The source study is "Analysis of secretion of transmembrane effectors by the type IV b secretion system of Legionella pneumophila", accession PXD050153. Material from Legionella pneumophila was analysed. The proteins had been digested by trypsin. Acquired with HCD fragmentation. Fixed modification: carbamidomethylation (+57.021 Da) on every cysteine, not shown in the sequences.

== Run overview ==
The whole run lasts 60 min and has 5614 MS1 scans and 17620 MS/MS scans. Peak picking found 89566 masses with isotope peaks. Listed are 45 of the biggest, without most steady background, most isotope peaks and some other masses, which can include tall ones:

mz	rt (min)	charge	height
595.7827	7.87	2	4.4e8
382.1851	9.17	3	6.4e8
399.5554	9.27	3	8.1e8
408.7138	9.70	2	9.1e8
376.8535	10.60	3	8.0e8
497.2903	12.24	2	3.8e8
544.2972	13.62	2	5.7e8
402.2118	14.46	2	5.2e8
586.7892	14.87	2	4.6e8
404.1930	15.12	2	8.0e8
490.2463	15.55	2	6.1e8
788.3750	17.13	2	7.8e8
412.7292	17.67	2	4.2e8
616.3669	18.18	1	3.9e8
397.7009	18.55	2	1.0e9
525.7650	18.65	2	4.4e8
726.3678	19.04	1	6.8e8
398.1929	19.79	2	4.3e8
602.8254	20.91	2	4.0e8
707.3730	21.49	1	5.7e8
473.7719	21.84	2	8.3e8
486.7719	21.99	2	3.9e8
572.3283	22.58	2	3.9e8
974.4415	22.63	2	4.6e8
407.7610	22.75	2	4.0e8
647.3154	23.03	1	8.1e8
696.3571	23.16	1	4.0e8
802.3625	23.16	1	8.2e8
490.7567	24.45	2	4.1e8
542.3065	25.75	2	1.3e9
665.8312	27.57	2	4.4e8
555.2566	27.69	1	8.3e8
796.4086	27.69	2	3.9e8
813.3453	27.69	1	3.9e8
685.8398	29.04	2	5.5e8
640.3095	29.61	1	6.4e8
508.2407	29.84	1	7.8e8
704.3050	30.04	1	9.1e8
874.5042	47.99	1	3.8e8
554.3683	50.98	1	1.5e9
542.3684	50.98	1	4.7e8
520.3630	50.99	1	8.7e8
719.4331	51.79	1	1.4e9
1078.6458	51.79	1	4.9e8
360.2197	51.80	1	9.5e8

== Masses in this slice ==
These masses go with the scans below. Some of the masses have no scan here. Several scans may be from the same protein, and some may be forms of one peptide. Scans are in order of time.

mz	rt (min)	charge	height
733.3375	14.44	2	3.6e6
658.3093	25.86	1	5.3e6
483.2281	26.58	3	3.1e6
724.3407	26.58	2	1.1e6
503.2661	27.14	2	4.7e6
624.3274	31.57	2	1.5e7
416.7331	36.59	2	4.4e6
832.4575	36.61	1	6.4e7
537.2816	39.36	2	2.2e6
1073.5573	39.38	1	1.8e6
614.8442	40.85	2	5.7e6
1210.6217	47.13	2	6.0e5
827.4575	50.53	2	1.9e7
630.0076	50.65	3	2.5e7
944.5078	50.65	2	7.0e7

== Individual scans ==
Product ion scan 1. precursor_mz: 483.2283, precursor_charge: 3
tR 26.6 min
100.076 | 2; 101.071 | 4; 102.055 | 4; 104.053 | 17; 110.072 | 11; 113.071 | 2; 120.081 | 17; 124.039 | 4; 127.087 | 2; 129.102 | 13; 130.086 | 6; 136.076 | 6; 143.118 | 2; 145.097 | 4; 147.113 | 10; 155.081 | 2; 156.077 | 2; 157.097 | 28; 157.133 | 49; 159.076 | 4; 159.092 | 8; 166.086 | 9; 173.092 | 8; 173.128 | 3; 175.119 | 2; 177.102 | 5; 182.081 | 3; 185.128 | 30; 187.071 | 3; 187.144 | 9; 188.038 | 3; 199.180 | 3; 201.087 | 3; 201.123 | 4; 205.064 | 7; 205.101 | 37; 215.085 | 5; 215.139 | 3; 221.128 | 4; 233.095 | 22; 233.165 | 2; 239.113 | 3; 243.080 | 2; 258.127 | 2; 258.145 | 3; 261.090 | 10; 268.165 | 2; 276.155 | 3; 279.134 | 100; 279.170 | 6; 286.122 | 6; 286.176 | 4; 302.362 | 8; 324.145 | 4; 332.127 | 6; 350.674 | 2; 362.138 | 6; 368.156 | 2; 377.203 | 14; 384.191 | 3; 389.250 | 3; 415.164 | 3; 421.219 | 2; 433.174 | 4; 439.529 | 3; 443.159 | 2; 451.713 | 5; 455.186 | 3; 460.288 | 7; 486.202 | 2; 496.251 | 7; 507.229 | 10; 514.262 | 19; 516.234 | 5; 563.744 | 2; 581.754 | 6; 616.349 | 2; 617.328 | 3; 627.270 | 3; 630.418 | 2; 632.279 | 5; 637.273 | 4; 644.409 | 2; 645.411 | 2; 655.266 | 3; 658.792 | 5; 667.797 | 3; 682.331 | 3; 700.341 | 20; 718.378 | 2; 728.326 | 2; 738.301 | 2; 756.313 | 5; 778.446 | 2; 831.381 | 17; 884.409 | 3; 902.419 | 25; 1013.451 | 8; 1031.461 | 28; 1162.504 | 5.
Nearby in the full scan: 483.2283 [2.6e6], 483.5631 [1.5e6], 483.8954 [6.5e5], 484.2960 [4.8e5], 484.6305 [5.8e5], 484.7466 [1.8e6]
Best match: LATMEAMWHTEK
Confidence: confident
Ions assigned: 147.11 = y1; 276.16 = y2; 377.20 = y3; 514.26 = y4; 700.34 = y5; 350.67 = y5++; 831.38 = y6; 902.42 = y7; 451.71 = y7++; 1031.46 = y8; 516.23 = y8++; 1162.50 = y9; 581.75 = y9++; 632.28 = y10++; 667.80 = y11++; 185.13 = b2; 286.18 = b3; 129.10 = y1-H2O; 130.09 = y1-NH3; 258.15 = y2-H2O; 496.25 = y4-H2O; 682.33 = y5-H2O; 884.41 = y7-H2O; 1013.45 = y8-H2O; 507.23 = y8-H2O++; 658.79 = y11-H2O++; 268.17 = b3-H2O; 157.13 = a2; 145.10 = int AT-CO; 155.08 = int AT-H2O; 173.09 = int AT; 201.09 = int EA; 205.10 = int TM-CO; 215.09 = int TM-H2O; 233.10 = int TM; 239.11 = int HT; 243.08 = int ME-H2O; 261.09 = int ME; 324.15 = int WH; 332.13 = int MEA; 362.14 = int TME; 368.16 = int HTE; 433.17 = int ATME; 455.19 = int MWH; 102.06 = immonium E; 104.05 = immonium M; 110.07 = immonium H; 159.09 = immonium W

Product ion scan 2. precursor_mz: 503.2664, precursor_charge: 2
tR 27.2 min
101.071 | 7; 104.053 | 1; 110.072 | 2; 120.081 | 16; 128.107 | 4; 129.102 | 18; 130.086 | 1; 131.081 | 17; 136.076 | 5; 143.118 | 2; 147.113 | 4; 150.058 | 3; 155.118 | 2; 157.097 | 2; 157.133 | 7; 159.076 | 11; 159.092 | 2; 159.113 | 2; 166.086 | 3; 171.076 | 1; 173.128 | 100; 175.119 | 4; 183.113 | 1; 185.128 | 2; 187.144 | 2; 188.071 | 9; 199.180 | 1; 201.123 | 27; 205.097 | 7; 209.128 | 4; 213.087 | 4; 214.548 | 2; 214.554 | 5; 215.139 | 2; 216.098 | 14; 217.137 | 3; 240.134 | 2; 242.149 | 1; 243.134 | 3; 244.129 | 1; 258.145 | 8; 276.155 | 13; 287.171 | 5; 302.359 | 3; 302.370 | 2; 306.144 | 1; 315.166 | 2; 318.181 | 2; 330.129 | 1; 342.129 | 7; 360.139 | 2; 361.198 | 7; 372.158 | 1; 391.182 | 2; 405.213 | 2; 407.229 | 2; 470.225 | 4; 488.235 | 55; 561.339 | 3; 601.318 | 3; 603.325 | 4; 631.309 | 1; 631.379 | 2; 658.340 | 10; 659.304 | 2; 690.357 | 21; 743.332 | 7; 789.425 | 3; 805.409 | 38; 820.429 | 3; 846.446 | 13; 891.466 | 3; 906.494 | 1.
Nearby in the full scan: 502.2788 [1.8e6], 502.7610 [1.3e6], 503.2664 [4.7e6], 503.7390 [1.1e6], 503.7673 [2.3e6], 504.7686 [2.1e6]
Best match: TVFGLPDEK
Confidence: tentative
Other possibilities: TVFGIPDEK - tentative
Ions assigned (top candidate): 147.11 = y1; 276.16 = y2; 391.18 = y3; 488.24 = y4; 601.32 = y5; 658.34 = y6; 805.41 = y7; 201.12 = b2; 405.21 = b4; 129.10 = y1-H2O; 130.09 = y1-NH3; 258.15 = y2-H2O; 470.23 = y4-H2O; 183.11 = b2-H2O; 173.13 = a2; 205.10 = int FG; 213.09 = int PD; 318.18 = int FGL; 342.13 = int PDE; 120.08 = immonium F

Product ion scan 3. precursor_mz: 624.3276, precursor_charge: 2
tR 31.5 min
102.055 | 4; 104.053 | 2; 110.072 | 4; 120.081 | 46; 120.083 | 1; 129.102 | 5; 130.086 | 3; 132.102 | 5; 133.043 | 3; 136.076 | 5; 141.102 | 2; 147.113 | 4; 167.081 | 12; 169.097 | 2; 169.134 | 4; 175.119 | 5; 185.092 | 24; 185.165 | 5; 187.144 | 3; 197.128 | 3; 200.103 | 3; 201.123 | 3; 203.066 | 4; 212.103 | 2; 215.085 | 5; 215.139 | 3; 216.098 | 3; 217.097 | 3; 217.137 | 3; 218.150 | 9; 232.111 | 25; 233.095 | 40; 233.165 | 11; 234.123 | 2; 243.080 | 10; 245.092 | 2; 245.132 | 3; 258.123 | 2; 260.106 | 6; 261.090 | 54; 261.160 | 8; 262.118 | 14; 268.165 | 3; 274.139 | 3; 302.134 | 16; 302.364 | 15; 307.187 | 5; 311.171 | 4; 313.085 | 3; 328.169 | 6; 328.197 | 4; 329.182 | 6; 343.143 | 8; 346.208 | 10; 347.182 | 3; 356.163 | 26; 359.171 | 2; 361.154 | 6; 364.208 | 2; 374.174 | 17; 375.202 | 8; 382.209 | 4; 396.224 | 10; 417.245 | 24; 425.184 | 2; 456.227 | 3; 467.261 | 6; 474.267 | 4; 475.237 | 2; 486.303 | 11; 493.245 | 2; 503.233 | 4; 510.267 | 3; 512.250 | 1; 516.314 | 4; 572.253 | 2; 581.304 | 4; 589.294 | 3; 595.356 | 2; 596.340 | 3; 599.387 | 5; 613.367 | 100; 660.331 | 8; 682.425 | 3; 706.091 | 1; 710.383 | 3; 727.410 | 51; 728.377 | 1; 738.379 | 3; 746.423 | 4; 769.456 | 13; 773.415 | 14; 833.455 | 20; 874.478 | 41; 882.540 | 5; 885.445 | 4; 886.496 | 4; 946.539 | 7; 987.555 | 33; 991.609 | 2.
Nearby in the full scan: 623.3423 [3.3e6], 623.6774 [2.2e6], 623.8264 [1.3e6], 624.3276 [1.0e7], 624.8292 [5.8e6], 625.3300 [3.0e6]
Best match: EMLFNPVAQAK
Confidence: confident
Ions assigned: 147.11 = y1; 218.15 = y2; 346.21 = y3; 417.25 = y4; 516.31 = y5; 613.37 = y6; 307.19 = y6++; 727.41 = y7; 364.21 = y7++; 874.48 = y8; 987.56 = y9; 261.09 = b2; 374.17 = b3; 129.10 = y1-H2O; 130.09 = y1-NH3; 201.12 = y2-NH3; 328.20 = y3-H2O; 329.18 = y3-NH3; 596.34 = y6-NH3; 710.38 = y7-NH3; 243.08 = b2-H2O; 356.16 = b3-H2O; 503.23 = b4-H2O; 102.06 = a1; 233.10 = a2; 169.13 = int PV-CO; 197.13 = int PV; 200.10 = int AQ; 212.10 = int NP; 217.14 = int ML-CO; 233.17 = int LF-CO; 234.12 = int FN-CO; 245.13 = int ML; 261.16 = int LF; 262.12 = int FN; 268.17 = int PVA; 311.17 = int NPV; 359.17 = int FNP; 375.20 = int LFN; 382.21 = int NPVA; 396.22 = int PVAQ; 467.26 = int PVAQA; 104.05 = immonium M; 120.08 = immonium F

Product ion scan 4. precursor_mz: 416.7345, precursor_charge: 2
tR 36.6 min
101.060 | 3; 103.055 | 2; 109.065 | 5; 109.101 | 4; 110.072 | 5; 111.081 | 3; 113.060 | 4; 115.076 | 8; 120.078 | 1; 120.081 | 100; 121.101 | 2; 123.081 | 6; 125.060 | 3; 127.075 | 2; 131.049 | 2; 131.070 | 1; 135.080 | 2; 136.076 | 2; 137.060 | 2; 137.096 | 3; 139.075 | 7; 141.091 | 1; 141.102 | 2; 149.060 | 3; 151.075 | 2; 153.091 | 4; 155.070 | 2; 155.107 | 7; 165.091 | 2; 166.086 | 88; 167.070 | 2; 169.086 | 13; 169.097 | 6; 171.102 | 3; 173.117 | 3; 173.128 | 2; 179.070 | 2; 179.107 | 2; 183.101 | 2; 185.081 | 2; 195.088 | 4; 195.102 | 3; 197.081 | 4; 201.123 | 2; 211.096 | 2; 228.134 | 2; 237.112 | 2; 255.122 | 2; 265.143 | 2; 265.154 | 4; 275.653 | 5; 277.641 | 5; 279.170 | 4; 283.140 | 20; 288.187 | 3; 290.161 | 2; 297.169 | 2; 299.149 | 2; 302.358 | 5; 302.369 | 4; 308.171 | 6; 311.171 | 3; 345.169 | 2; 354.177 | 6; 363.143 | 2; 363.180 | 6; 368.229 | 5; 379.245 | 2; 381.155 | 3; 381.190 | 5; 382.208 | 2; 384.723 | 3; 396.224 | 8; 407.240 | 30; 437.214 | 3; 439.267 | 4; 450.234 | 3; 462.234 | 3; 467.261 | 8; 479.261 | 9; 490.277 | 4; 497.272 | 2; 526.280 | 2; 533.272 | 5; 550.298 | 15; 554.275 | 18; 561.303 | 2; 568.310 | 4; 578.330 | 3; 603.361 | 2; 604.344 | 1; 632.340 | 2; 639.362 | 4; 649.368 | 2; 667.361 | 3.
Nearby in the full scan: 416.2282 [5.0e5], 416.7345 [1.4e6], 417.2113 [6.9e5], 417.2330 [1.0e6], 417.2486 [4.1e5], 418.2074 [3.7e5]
Best match: APANLTVF
Confidence: fairly confident
Ions assigned: 166.09 = y1; 265.15 = y2; 169.10 = b2; 354.18 = b4; 467.26 = b5; 568.31 = b6; 450.23 = b5-NH3; 550.30 = b6-H2O; 649.37 = b7-H2O; 141.10 = a2; 439.27 = a5; 173.13 = int TV-CO; 201.12 = int TV; 228.13 = int NL; 283.14 = int PAN; 396.22 = int PANL; 497.27 = int PANLT; 120.08 = immonium F

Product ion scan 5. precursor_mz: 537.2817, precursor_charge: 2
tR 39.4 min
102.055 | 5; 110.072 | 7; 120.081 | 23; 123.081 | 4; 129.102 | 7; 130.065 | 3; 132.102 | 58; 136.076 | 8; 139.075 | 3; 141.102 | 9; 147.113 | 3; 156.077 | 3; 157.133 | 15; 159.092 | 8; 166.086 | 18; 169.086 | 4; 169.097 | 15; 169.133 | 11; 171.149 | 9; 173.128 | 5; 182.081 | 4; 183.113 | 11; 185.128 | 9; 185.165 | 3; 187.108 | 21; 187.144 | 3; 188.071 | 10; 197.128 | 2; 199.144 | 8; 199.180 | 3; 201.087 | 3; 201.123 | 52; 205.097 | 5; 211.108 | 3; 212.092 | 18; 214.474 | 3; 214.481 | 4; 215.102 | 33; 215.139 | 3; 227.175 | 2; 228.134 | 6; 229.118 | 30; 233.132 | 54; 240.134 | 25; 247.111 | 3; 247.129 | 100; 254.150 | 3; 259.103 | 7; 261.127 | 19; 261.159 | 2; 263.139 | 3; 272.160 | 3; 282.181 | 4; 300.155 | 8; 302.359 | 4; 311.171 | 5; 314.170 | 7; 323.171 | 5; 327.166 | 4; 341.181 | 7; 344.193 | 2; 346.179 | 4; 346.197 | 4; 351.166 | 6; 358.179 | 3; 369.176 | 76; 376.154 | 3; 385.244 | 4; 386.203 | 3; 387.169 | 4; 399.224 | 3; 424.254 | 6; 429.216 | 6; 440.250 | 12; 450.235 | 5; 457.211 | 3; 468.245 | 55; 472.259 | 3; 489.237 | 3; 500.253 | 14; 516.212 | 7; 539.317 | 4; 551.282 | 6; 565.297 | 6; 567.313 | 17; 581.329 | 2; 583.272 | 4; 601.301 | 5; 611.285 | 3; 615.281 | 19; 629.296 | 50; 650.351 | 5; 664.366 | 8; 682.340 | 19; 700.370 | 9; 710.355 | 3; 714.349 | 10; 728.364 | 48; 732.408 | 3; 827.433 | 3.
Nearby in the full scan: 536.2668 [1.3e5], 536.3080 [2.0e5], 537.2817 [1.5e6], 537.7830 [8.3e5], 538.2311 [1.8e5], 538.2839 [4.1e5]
Best match: M(ox)IPAAEVVDL
Confidence: confident
Ions assigned: 132.10 = y1; 247.13 = y2; 346.20 = y3; 261.13 = b2; 358.18 = b3; 429.22 = b4; 500.25 = b5; 629.30 = b6; 728.36 = b7; 827.43 = b8; 229.12 = y2-H2O; 197.13 = b2-CH4SO; 565.30 = b6-CH4SO; 611.29 = b6-H2O; 664.37 = b7-CH4SO; 710.36 = b7-H2O; 233.13 = a2; 472.26 = a5; 601.30 = a6; 700.37 = a7; 240.13 = int PAA; 282.18 = int IPA; 300.16 = int AEV; 314.17 = int VVD; 369.18 = int PAAE; 399.22 = int AEVV; 468.25 = int PAAEV; 567.31 = int PAAEVV; 102.06 = immonium E

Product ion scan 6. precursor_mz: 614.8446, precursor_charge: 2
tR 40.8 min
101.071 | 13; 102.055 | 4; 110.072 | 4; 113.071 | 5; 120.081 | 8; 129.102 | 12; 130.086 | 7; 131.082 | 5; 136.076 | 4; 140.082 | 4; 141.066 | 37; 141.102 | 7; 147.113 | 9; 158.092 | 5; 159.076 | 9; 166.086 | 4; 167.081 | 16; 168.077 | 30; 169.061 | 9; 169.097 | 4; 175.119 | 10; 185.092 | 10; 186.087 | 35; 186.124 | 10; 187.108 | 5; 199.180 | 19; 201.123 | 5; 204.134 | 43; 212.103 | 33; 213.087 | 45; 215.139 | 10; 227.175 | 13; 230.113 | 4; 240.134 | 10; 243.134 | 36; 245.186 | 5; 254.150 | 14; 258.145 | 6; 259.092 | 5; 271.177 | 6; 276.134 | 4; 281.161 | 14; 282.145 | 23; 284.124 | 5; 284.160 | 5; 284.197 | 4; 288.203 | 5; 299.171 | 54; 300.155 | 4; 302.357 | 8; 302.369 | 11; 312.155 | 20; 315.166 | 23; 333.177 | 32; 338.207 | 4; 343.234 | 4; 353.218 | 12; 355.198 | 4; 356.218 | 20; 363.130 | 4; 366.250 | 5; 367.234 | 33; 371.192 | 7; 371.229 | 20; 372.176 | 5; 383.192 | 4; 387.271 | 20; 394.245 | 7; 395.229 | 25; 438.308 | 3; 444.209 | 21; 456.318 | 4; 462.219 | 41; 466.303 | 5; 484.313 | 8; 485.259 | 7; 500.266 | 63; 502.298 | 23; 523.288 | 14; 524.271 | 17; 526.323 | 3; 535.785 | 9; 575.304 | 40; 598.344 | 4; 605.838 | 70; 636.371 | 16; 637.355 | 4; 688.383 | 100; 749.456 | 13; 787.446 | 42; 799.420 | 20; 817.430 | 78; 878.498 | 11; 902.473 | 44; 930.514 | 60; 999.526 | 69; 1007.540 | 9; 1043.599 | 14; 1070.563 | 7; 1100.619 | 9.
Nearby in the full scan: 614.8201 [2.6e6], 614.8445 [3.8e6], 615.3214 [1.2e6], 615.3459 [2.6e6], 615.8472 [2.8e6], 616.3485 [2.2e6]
Best match: QGIIELIEEGK
Confidence: confident
Ions assigned: 147.11 = y1; 204.13 = y2; 333.18 = y3; 462.22 = y4; 575.30 = y5; 688.38 = y6; 817.43 = y7; 930.51 = y8; 1043.60 = y9; 1100.62 = y10; 186.09 = b2; 299.17 = b3; 129.10 = y1-H2O; 130.09 = y1-NH3; 186.12 = y2-H2O; 187.11 = y2-NH3; 315.17 = y3-H2O; 444.21 = y4-H2O; 799.42 = y7-H2O; 168.08 = b2-H2O; 169.06 = b2-NH3; 281.16 = b3-H2O; 282.15 = b3-NH3; 394.25 = b4-H2O; 395.23 = b4-NH3; 523.29 = b5-H2O; 524.27 = b5-NH3; 636.37 = b6-H2O; 637.36 = b6-NH3; 749.46 = b7-H2O; 878.50 = b8-H2O; 1007.54 = b9-H2O; 101.07 = a1; 158.09 = a2; 271.18 = a3; 605.84 = precursor-H2O++; 199.18 = int II-CO; 215.14 = int IE-CO; 227.18 = int II; 243.13 = int IE; 259.09 = int EE; 284.20 = int GII; 338.21 = int IIE-H2O; 356.22 = int IIE; 372.18 = int IEE; 485.26 = int ELIE; 102.06 = immonium E

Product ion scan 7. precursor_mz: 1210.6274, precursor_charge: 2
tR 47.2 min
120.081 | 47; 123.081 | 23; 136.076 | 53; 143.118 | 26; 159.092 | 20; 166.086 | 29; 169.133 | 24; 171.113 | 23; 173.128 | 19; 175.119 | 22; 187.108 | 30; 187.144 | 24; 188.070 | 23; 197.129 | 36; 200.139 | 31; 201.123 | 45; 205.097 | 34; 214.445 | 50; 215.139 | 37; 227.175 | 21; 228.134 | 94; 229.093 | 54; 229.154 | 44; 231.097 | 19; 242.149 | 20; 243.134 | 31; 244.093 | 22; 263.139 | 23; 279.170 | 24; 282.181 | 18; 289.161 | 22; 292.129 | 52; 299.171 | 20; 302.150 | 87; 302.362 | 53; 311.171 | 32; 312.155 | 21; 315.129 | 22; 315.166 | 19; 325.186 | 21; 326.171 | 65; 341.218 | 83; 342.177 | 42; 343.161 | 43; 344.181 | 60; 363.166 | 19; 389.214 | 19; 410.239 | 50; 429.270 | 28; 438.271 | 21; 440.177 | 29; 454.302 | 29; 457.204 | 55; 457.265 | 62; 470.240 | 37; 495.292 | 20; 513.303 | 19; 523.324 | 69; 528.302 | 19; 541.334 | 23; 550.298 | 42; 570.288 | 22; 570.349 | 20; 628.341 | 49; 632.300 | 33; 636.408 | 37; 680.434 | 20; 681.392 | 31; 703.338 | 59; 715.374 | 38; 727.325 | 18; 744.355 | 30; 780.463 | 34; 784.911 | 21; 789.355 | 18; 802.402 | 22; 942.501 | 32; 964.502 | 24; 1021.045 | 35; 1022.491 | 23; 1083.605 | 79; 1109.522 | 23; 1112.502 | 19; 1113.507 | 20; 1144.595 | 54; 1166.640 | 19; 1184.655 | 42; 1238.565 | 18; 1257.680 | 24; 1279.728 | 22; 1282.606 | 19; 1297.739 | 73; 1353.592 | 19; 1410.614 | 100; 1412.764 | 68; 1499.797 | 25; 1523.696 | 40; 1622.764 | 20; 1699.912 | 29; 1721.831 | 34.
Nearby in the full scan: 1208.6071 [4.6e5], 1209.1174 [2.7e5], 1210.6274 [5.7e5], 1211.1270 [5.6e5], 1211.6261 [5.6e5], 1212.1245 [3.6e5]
Best match: GLASALSVVVLGDESGYVANENQK
Confidence: fairly confident
Ions assigned: 389.21 = y3; 632.30 = y5; 703.34 = y6; 802.40 = y7; 1022.49 = y9; 1109.52 = y10; 1238.57 = y11; 1353.59 = y12; 1410.61 = y13; 1523.70 = y14; 1622.76 = y15; 1721.83 = y16; 171.11 = b2; 242.15 = b3; 513.30 = b6; 311.17 = b4-H2O; 495.29 = b6-H2O; 681.39 = b8-H2O; 780.46 = b9-H2O; 143.12 = a2; 315.13 = int ANE; 136.08 = immonium Y

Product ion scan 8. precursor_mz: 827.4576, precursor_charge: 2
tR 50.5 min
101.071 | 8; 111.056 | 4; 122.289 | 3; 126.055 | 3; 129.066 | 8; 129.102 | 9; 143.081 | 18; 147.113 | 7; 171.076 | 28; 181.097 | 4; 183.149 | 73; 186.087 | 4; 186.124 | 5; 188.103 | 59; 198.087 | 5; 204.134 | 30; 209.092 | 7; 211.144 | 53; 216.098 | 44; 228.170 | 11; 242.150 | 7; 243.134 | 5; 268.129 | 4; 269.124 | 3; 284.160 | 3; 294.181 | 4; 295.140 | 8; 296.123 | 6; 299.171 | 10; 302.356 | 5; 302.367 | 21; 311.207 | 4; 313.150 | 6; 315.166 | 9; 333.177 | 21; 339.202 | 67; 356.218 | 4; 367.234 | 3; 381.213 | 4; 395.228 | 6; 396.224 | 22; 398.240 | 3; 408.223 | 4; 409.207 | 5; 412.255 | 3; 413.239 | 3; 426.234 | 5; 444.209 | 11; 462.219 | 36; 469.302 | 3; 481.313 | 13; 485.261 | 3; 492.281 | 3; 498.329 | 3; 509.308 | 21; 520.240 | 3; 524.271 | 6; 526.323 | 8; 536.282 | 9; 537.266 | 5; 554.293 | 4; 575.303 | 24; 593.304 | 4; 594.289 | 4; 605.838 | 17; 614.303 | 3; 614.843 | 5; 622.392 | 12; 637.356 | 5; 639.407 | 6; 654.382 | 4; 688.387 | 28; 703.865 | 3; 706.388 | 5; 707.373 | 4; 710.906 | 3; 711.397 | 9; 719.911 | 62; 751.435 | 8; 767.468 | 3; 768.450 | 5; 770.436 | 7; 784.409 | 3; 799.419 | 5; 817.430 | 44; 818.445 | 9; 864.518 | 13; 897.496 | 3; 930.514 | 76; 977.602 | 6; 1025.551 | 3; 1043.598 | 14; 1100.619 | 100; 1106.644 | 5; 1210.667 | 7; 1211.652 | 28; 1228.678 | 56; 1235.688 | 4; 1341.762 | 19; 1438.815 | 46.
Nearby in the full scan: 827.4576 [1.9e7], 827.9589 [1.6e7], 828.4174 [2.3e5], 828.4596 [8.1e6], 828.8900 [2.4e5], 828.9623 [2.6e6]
Relative to scan 6, this peptide measures about 425.23 Da heavier. Recurring here: scan 6's y3, y4, y5, y6, y7, y8, y9 and y10.
Best match: NTPLQGIIELIEEGK
Confidence: confident
Ions assigned: 147.11 = y1; 204.13 = y2; 333.18 = y3; 462.22 = y4; 575.30 = y5; 688.39 = y6; 817.43 = y7; 930.51 = y8; 1043.60 = y9; 1100.62 = y10; 1228.68 = y11; 614.84 = y11++; 1341.76 = y12; 1438.82 = y13; 719.91 = y13++; 770.44 = y14++; 216.10 = b2; 313.15 = b3; 426.23 = b4; 554.29 = b5; 129.10 = y1-H2O; 186.12 = y2-H2O; 315.17 = y3-H2O; 444.21 = y4-H2O; 799.42 = y7-H2O; 1210.67 = y11-H2O; 1211.65 = y11-NH3; 605.84 = y11-H2O++; 710.91 = y13-H2O++; 711.40 = y13-NH3++; 198.09 = b2-H2O; 295.14 = b3-H2O; 296.12 = b3-NH3; 408.22 = b4-H2O; 409.21 = b4-NH3; 536.28 = b5-H2O; 537.27 = b5-NH3; 593.30 = b6-H2O; 594.29 = b6-NH3; 706.39 = b7-H2O; 707.37 = b7-NH3; 188.10 = a2; 398.24 = a4; 818.45 = precursor-H2O++; 183.15 = int PL-CO; 186.09 = int QG; 211.14 = int PL; 242.15 = int LQ; 243.13 = int IE; 299.17 = int LQG; 339.20 = int PLQ; 356.22 = int IIE; 396.22 = int PLQG; 412.26 = int LQGI; 413.24 = int GIIE; 469.30 = int IIEL; 485.26 = int ELIE; 509.31 = int PLQGI; 622.39 = int PLQGII; 101.07 = immonium Q

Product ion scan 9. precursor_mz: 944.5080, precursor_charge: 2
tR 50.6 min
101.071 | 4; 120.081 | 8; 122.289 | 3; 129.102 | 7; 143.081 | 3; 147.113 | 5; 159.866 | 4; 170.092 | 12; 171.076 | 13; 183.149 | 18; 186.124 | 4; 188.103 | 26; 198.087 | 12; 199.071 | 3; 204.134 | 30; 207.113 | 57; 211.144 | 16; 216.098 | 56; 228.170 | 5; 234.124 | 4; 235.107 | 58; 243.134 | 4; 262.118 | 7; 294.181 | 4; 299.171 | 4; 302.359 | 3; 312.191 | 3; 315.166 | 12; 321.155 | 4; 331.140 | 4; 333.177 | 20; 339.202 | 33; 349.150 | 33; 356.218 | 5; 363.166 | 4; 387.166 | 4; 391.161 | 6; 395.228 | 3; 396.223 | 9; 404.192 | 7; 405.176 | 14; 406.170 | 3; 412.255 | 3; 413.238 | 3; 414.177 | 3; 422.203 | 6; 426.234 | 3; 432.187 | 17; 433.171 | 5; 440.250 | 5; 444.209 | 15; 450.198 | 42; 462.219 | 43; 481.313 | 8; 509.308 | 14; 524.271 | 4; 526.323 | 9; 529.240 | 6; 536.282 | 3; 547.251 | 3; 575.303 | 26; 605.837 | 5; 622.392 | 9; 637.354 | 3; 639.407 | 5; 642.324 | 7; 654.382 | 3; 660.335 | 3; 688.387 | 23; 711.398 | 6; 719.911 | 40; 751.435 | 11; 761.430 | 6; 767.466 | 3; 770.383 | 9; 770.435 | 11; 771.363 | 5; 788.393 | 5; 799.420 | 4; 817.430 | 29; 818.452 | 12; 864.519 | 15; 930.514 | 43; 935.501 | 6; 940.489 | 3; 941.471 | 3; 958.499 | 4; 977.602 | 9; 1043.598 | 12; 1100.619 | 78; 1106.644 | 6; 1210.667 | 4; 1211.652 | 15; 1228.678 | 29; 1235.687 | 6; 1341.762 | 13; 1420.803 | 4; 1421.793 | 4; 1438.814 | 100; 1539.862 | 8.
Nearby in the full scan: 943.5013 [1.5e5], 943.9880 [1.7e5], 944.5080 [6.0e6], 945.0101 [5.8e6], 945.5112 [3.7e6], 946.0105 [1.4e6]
Against scan 8, this peptide measures about 234.10 Da heavier. Recurring here: that scan's y8, y9, y10, y11, y12, y13, y13++ and y14++. Moved by the same mass: that scan's b2 to 450.20 (b4 here), b3 to 547.25 (b5 here), b4 to 660.34 (b6 here), b5 to 788.39 (b7 here).
Best match: SFNTPLQGIIELIEEGK
Confidence: confident
Ions assigned: 147.11 = y1; 204.13 = y2; 333.18 = y3; 462.22 = y4; 575.30 = y5; 688.39 = y6; 817.43 = y7; 930.51 = y8; 1043.60 = y9; 1100.62 = y10; 1228.68 = y11; 1341.76 = y12; 1438.81 = y13; 719.91 = y13++; 1539.86 = y14; 770.44 = y14++; 235.11 = b2; 349.15 = b3; 450.20 = b4; 547.25 = b5; 660.34 = b6; 788.39 = b7; 958.50 = b9; 129.10 = y1-H2O; 186.12 = y2-H2O; 315.17 = y3-H2O; 444.21 = y4-H2O; 799.42 = y7-H2O; 1210.67 = y11-H2O; 1211.65 = y11-NH3; 605.84 = y11-H2O++; 1420.80 = y13-H2O; 1421.79 = y13-NH3; 711.40 = y13-NH3++; 761.43 = y14-H2O++; 818.45 = y15-H2O++; 331.14 = b3-H2O; 432.19 = b4-H2O; 433.17 = b4-NH3; 529.24 = b5-H2O; 642.32 = b6-H2O; 770.38 = b7-H2O; 771.36 = b7-NH3; 940.49 = b9-H2O; 941.47 = b9-NH3; 207.11 = a2; 321.16 = a3; 422.20 = a4; 935.50 = precursor-H2O++; 183.15 = int PL-CO; 188.10 = int NT-CO; 198.09 = int NT-H2O; 211.14 = int PL; 216.10 = int NT; 234.12 = int FN-CO; 243.13 = int IE; 262.12 = int FN; 294.18 = int TPL-H2O; 299.17 = int LQG; 312.19 = int TPL; 339.20 = int PLQ; 356.22 = int IIE; 363.17 = int FNT; 396.22 = int PLQG; 412.26 = int LQGI; 413.24 = int GIIE; 426.23 = int NTPL; 440.25 = int TPLQ; 509.31 = int PLQGI; 622.39 = int PLQGII; 101.07 = immonium Q; 120.08 = immonium F

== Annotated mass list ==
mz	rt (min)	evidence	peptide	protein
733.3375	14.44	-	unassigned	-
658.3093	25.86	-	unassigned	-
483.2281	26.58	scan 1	LATMEAMWHTEK	Cytochrome bd-I ubiquinol oxidase subunit CydA (A0AAN5PJI9)
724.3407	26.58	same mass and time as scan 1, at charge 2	LATMEAMWHTEK	Cytochrome bd-I ubiquinol oxidase subunit CydA (A0AAN5PJI9)
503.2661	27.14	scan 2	TVFGLPDEK (I or L uncertain)	Cytochrome bd-I ubiquinol oxidase subunit CydA (A0AAN5PJI9)
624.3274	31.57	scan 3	EMLFNPVAQAK	Cytochrome bd-I ubiquinol oxidase subunit CydA (A0AAN5PJI9)
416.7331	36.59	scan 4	APANLTVF	Cytochrome bd-I ubiquinol oxidase subunit CydA (A0AAN5PJI9)
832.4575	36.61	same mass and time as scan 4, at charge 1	APANLTVF	Cytochrome bd-I ubiquinol oxidase subunit CydA (A0AAN5PJI9)
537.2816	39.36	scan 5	M(ox)IPAAEVVDL	Cytochrome bd-I ubiquinol oxidase subunit CydA (A0AAN5PJI9)
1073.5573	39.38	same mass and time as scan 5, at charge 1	M(ox)IPAAEVVDL	Cytochrome bd-I ubiquinol oxidase subunit CydA (A0AAN5PJI9)
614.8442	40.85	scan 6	QGIIELIEEGK	Cytochrome bd-I ubiquinol oxidase subunit CydA (A0AAN5PJI9)
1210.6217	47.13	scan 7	GLASALSVVVLGDESGYVANENQK	Cytochrome bd-I ubiquinol oxidase subunit CydA (A0AAN5PJI9)
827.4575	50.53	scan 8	NTPLQGIIELIEEGK	Cytochrome bd-I ubiquinol oxidase subunit CydA (A0AAN5PJI9)
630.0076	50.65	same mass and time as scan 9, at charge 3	SFNTPLQGIIELIEEGK	Cytochrome bd-I ubiquinol oxidase subunit CydA (A0AAN5PJI9)
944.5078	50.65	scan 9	SFNTPLQGIIELIEEGK	Cytochrome bd-I ubiquinol oxidase subunit CydA (A0AAN5PJI9)

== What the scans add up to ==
- Scans 1, 2, 3, 4, 5, 6, 7, 8 and 9: 9 peptides of Cytochrome bd-I ubiquinol oxidase subunit CydA (JBJ86_12405, A0AAN5PJI9). These scans cover residues 1-10, 176-186, 230-253, 256-281 and 302-318 of its 510 residues.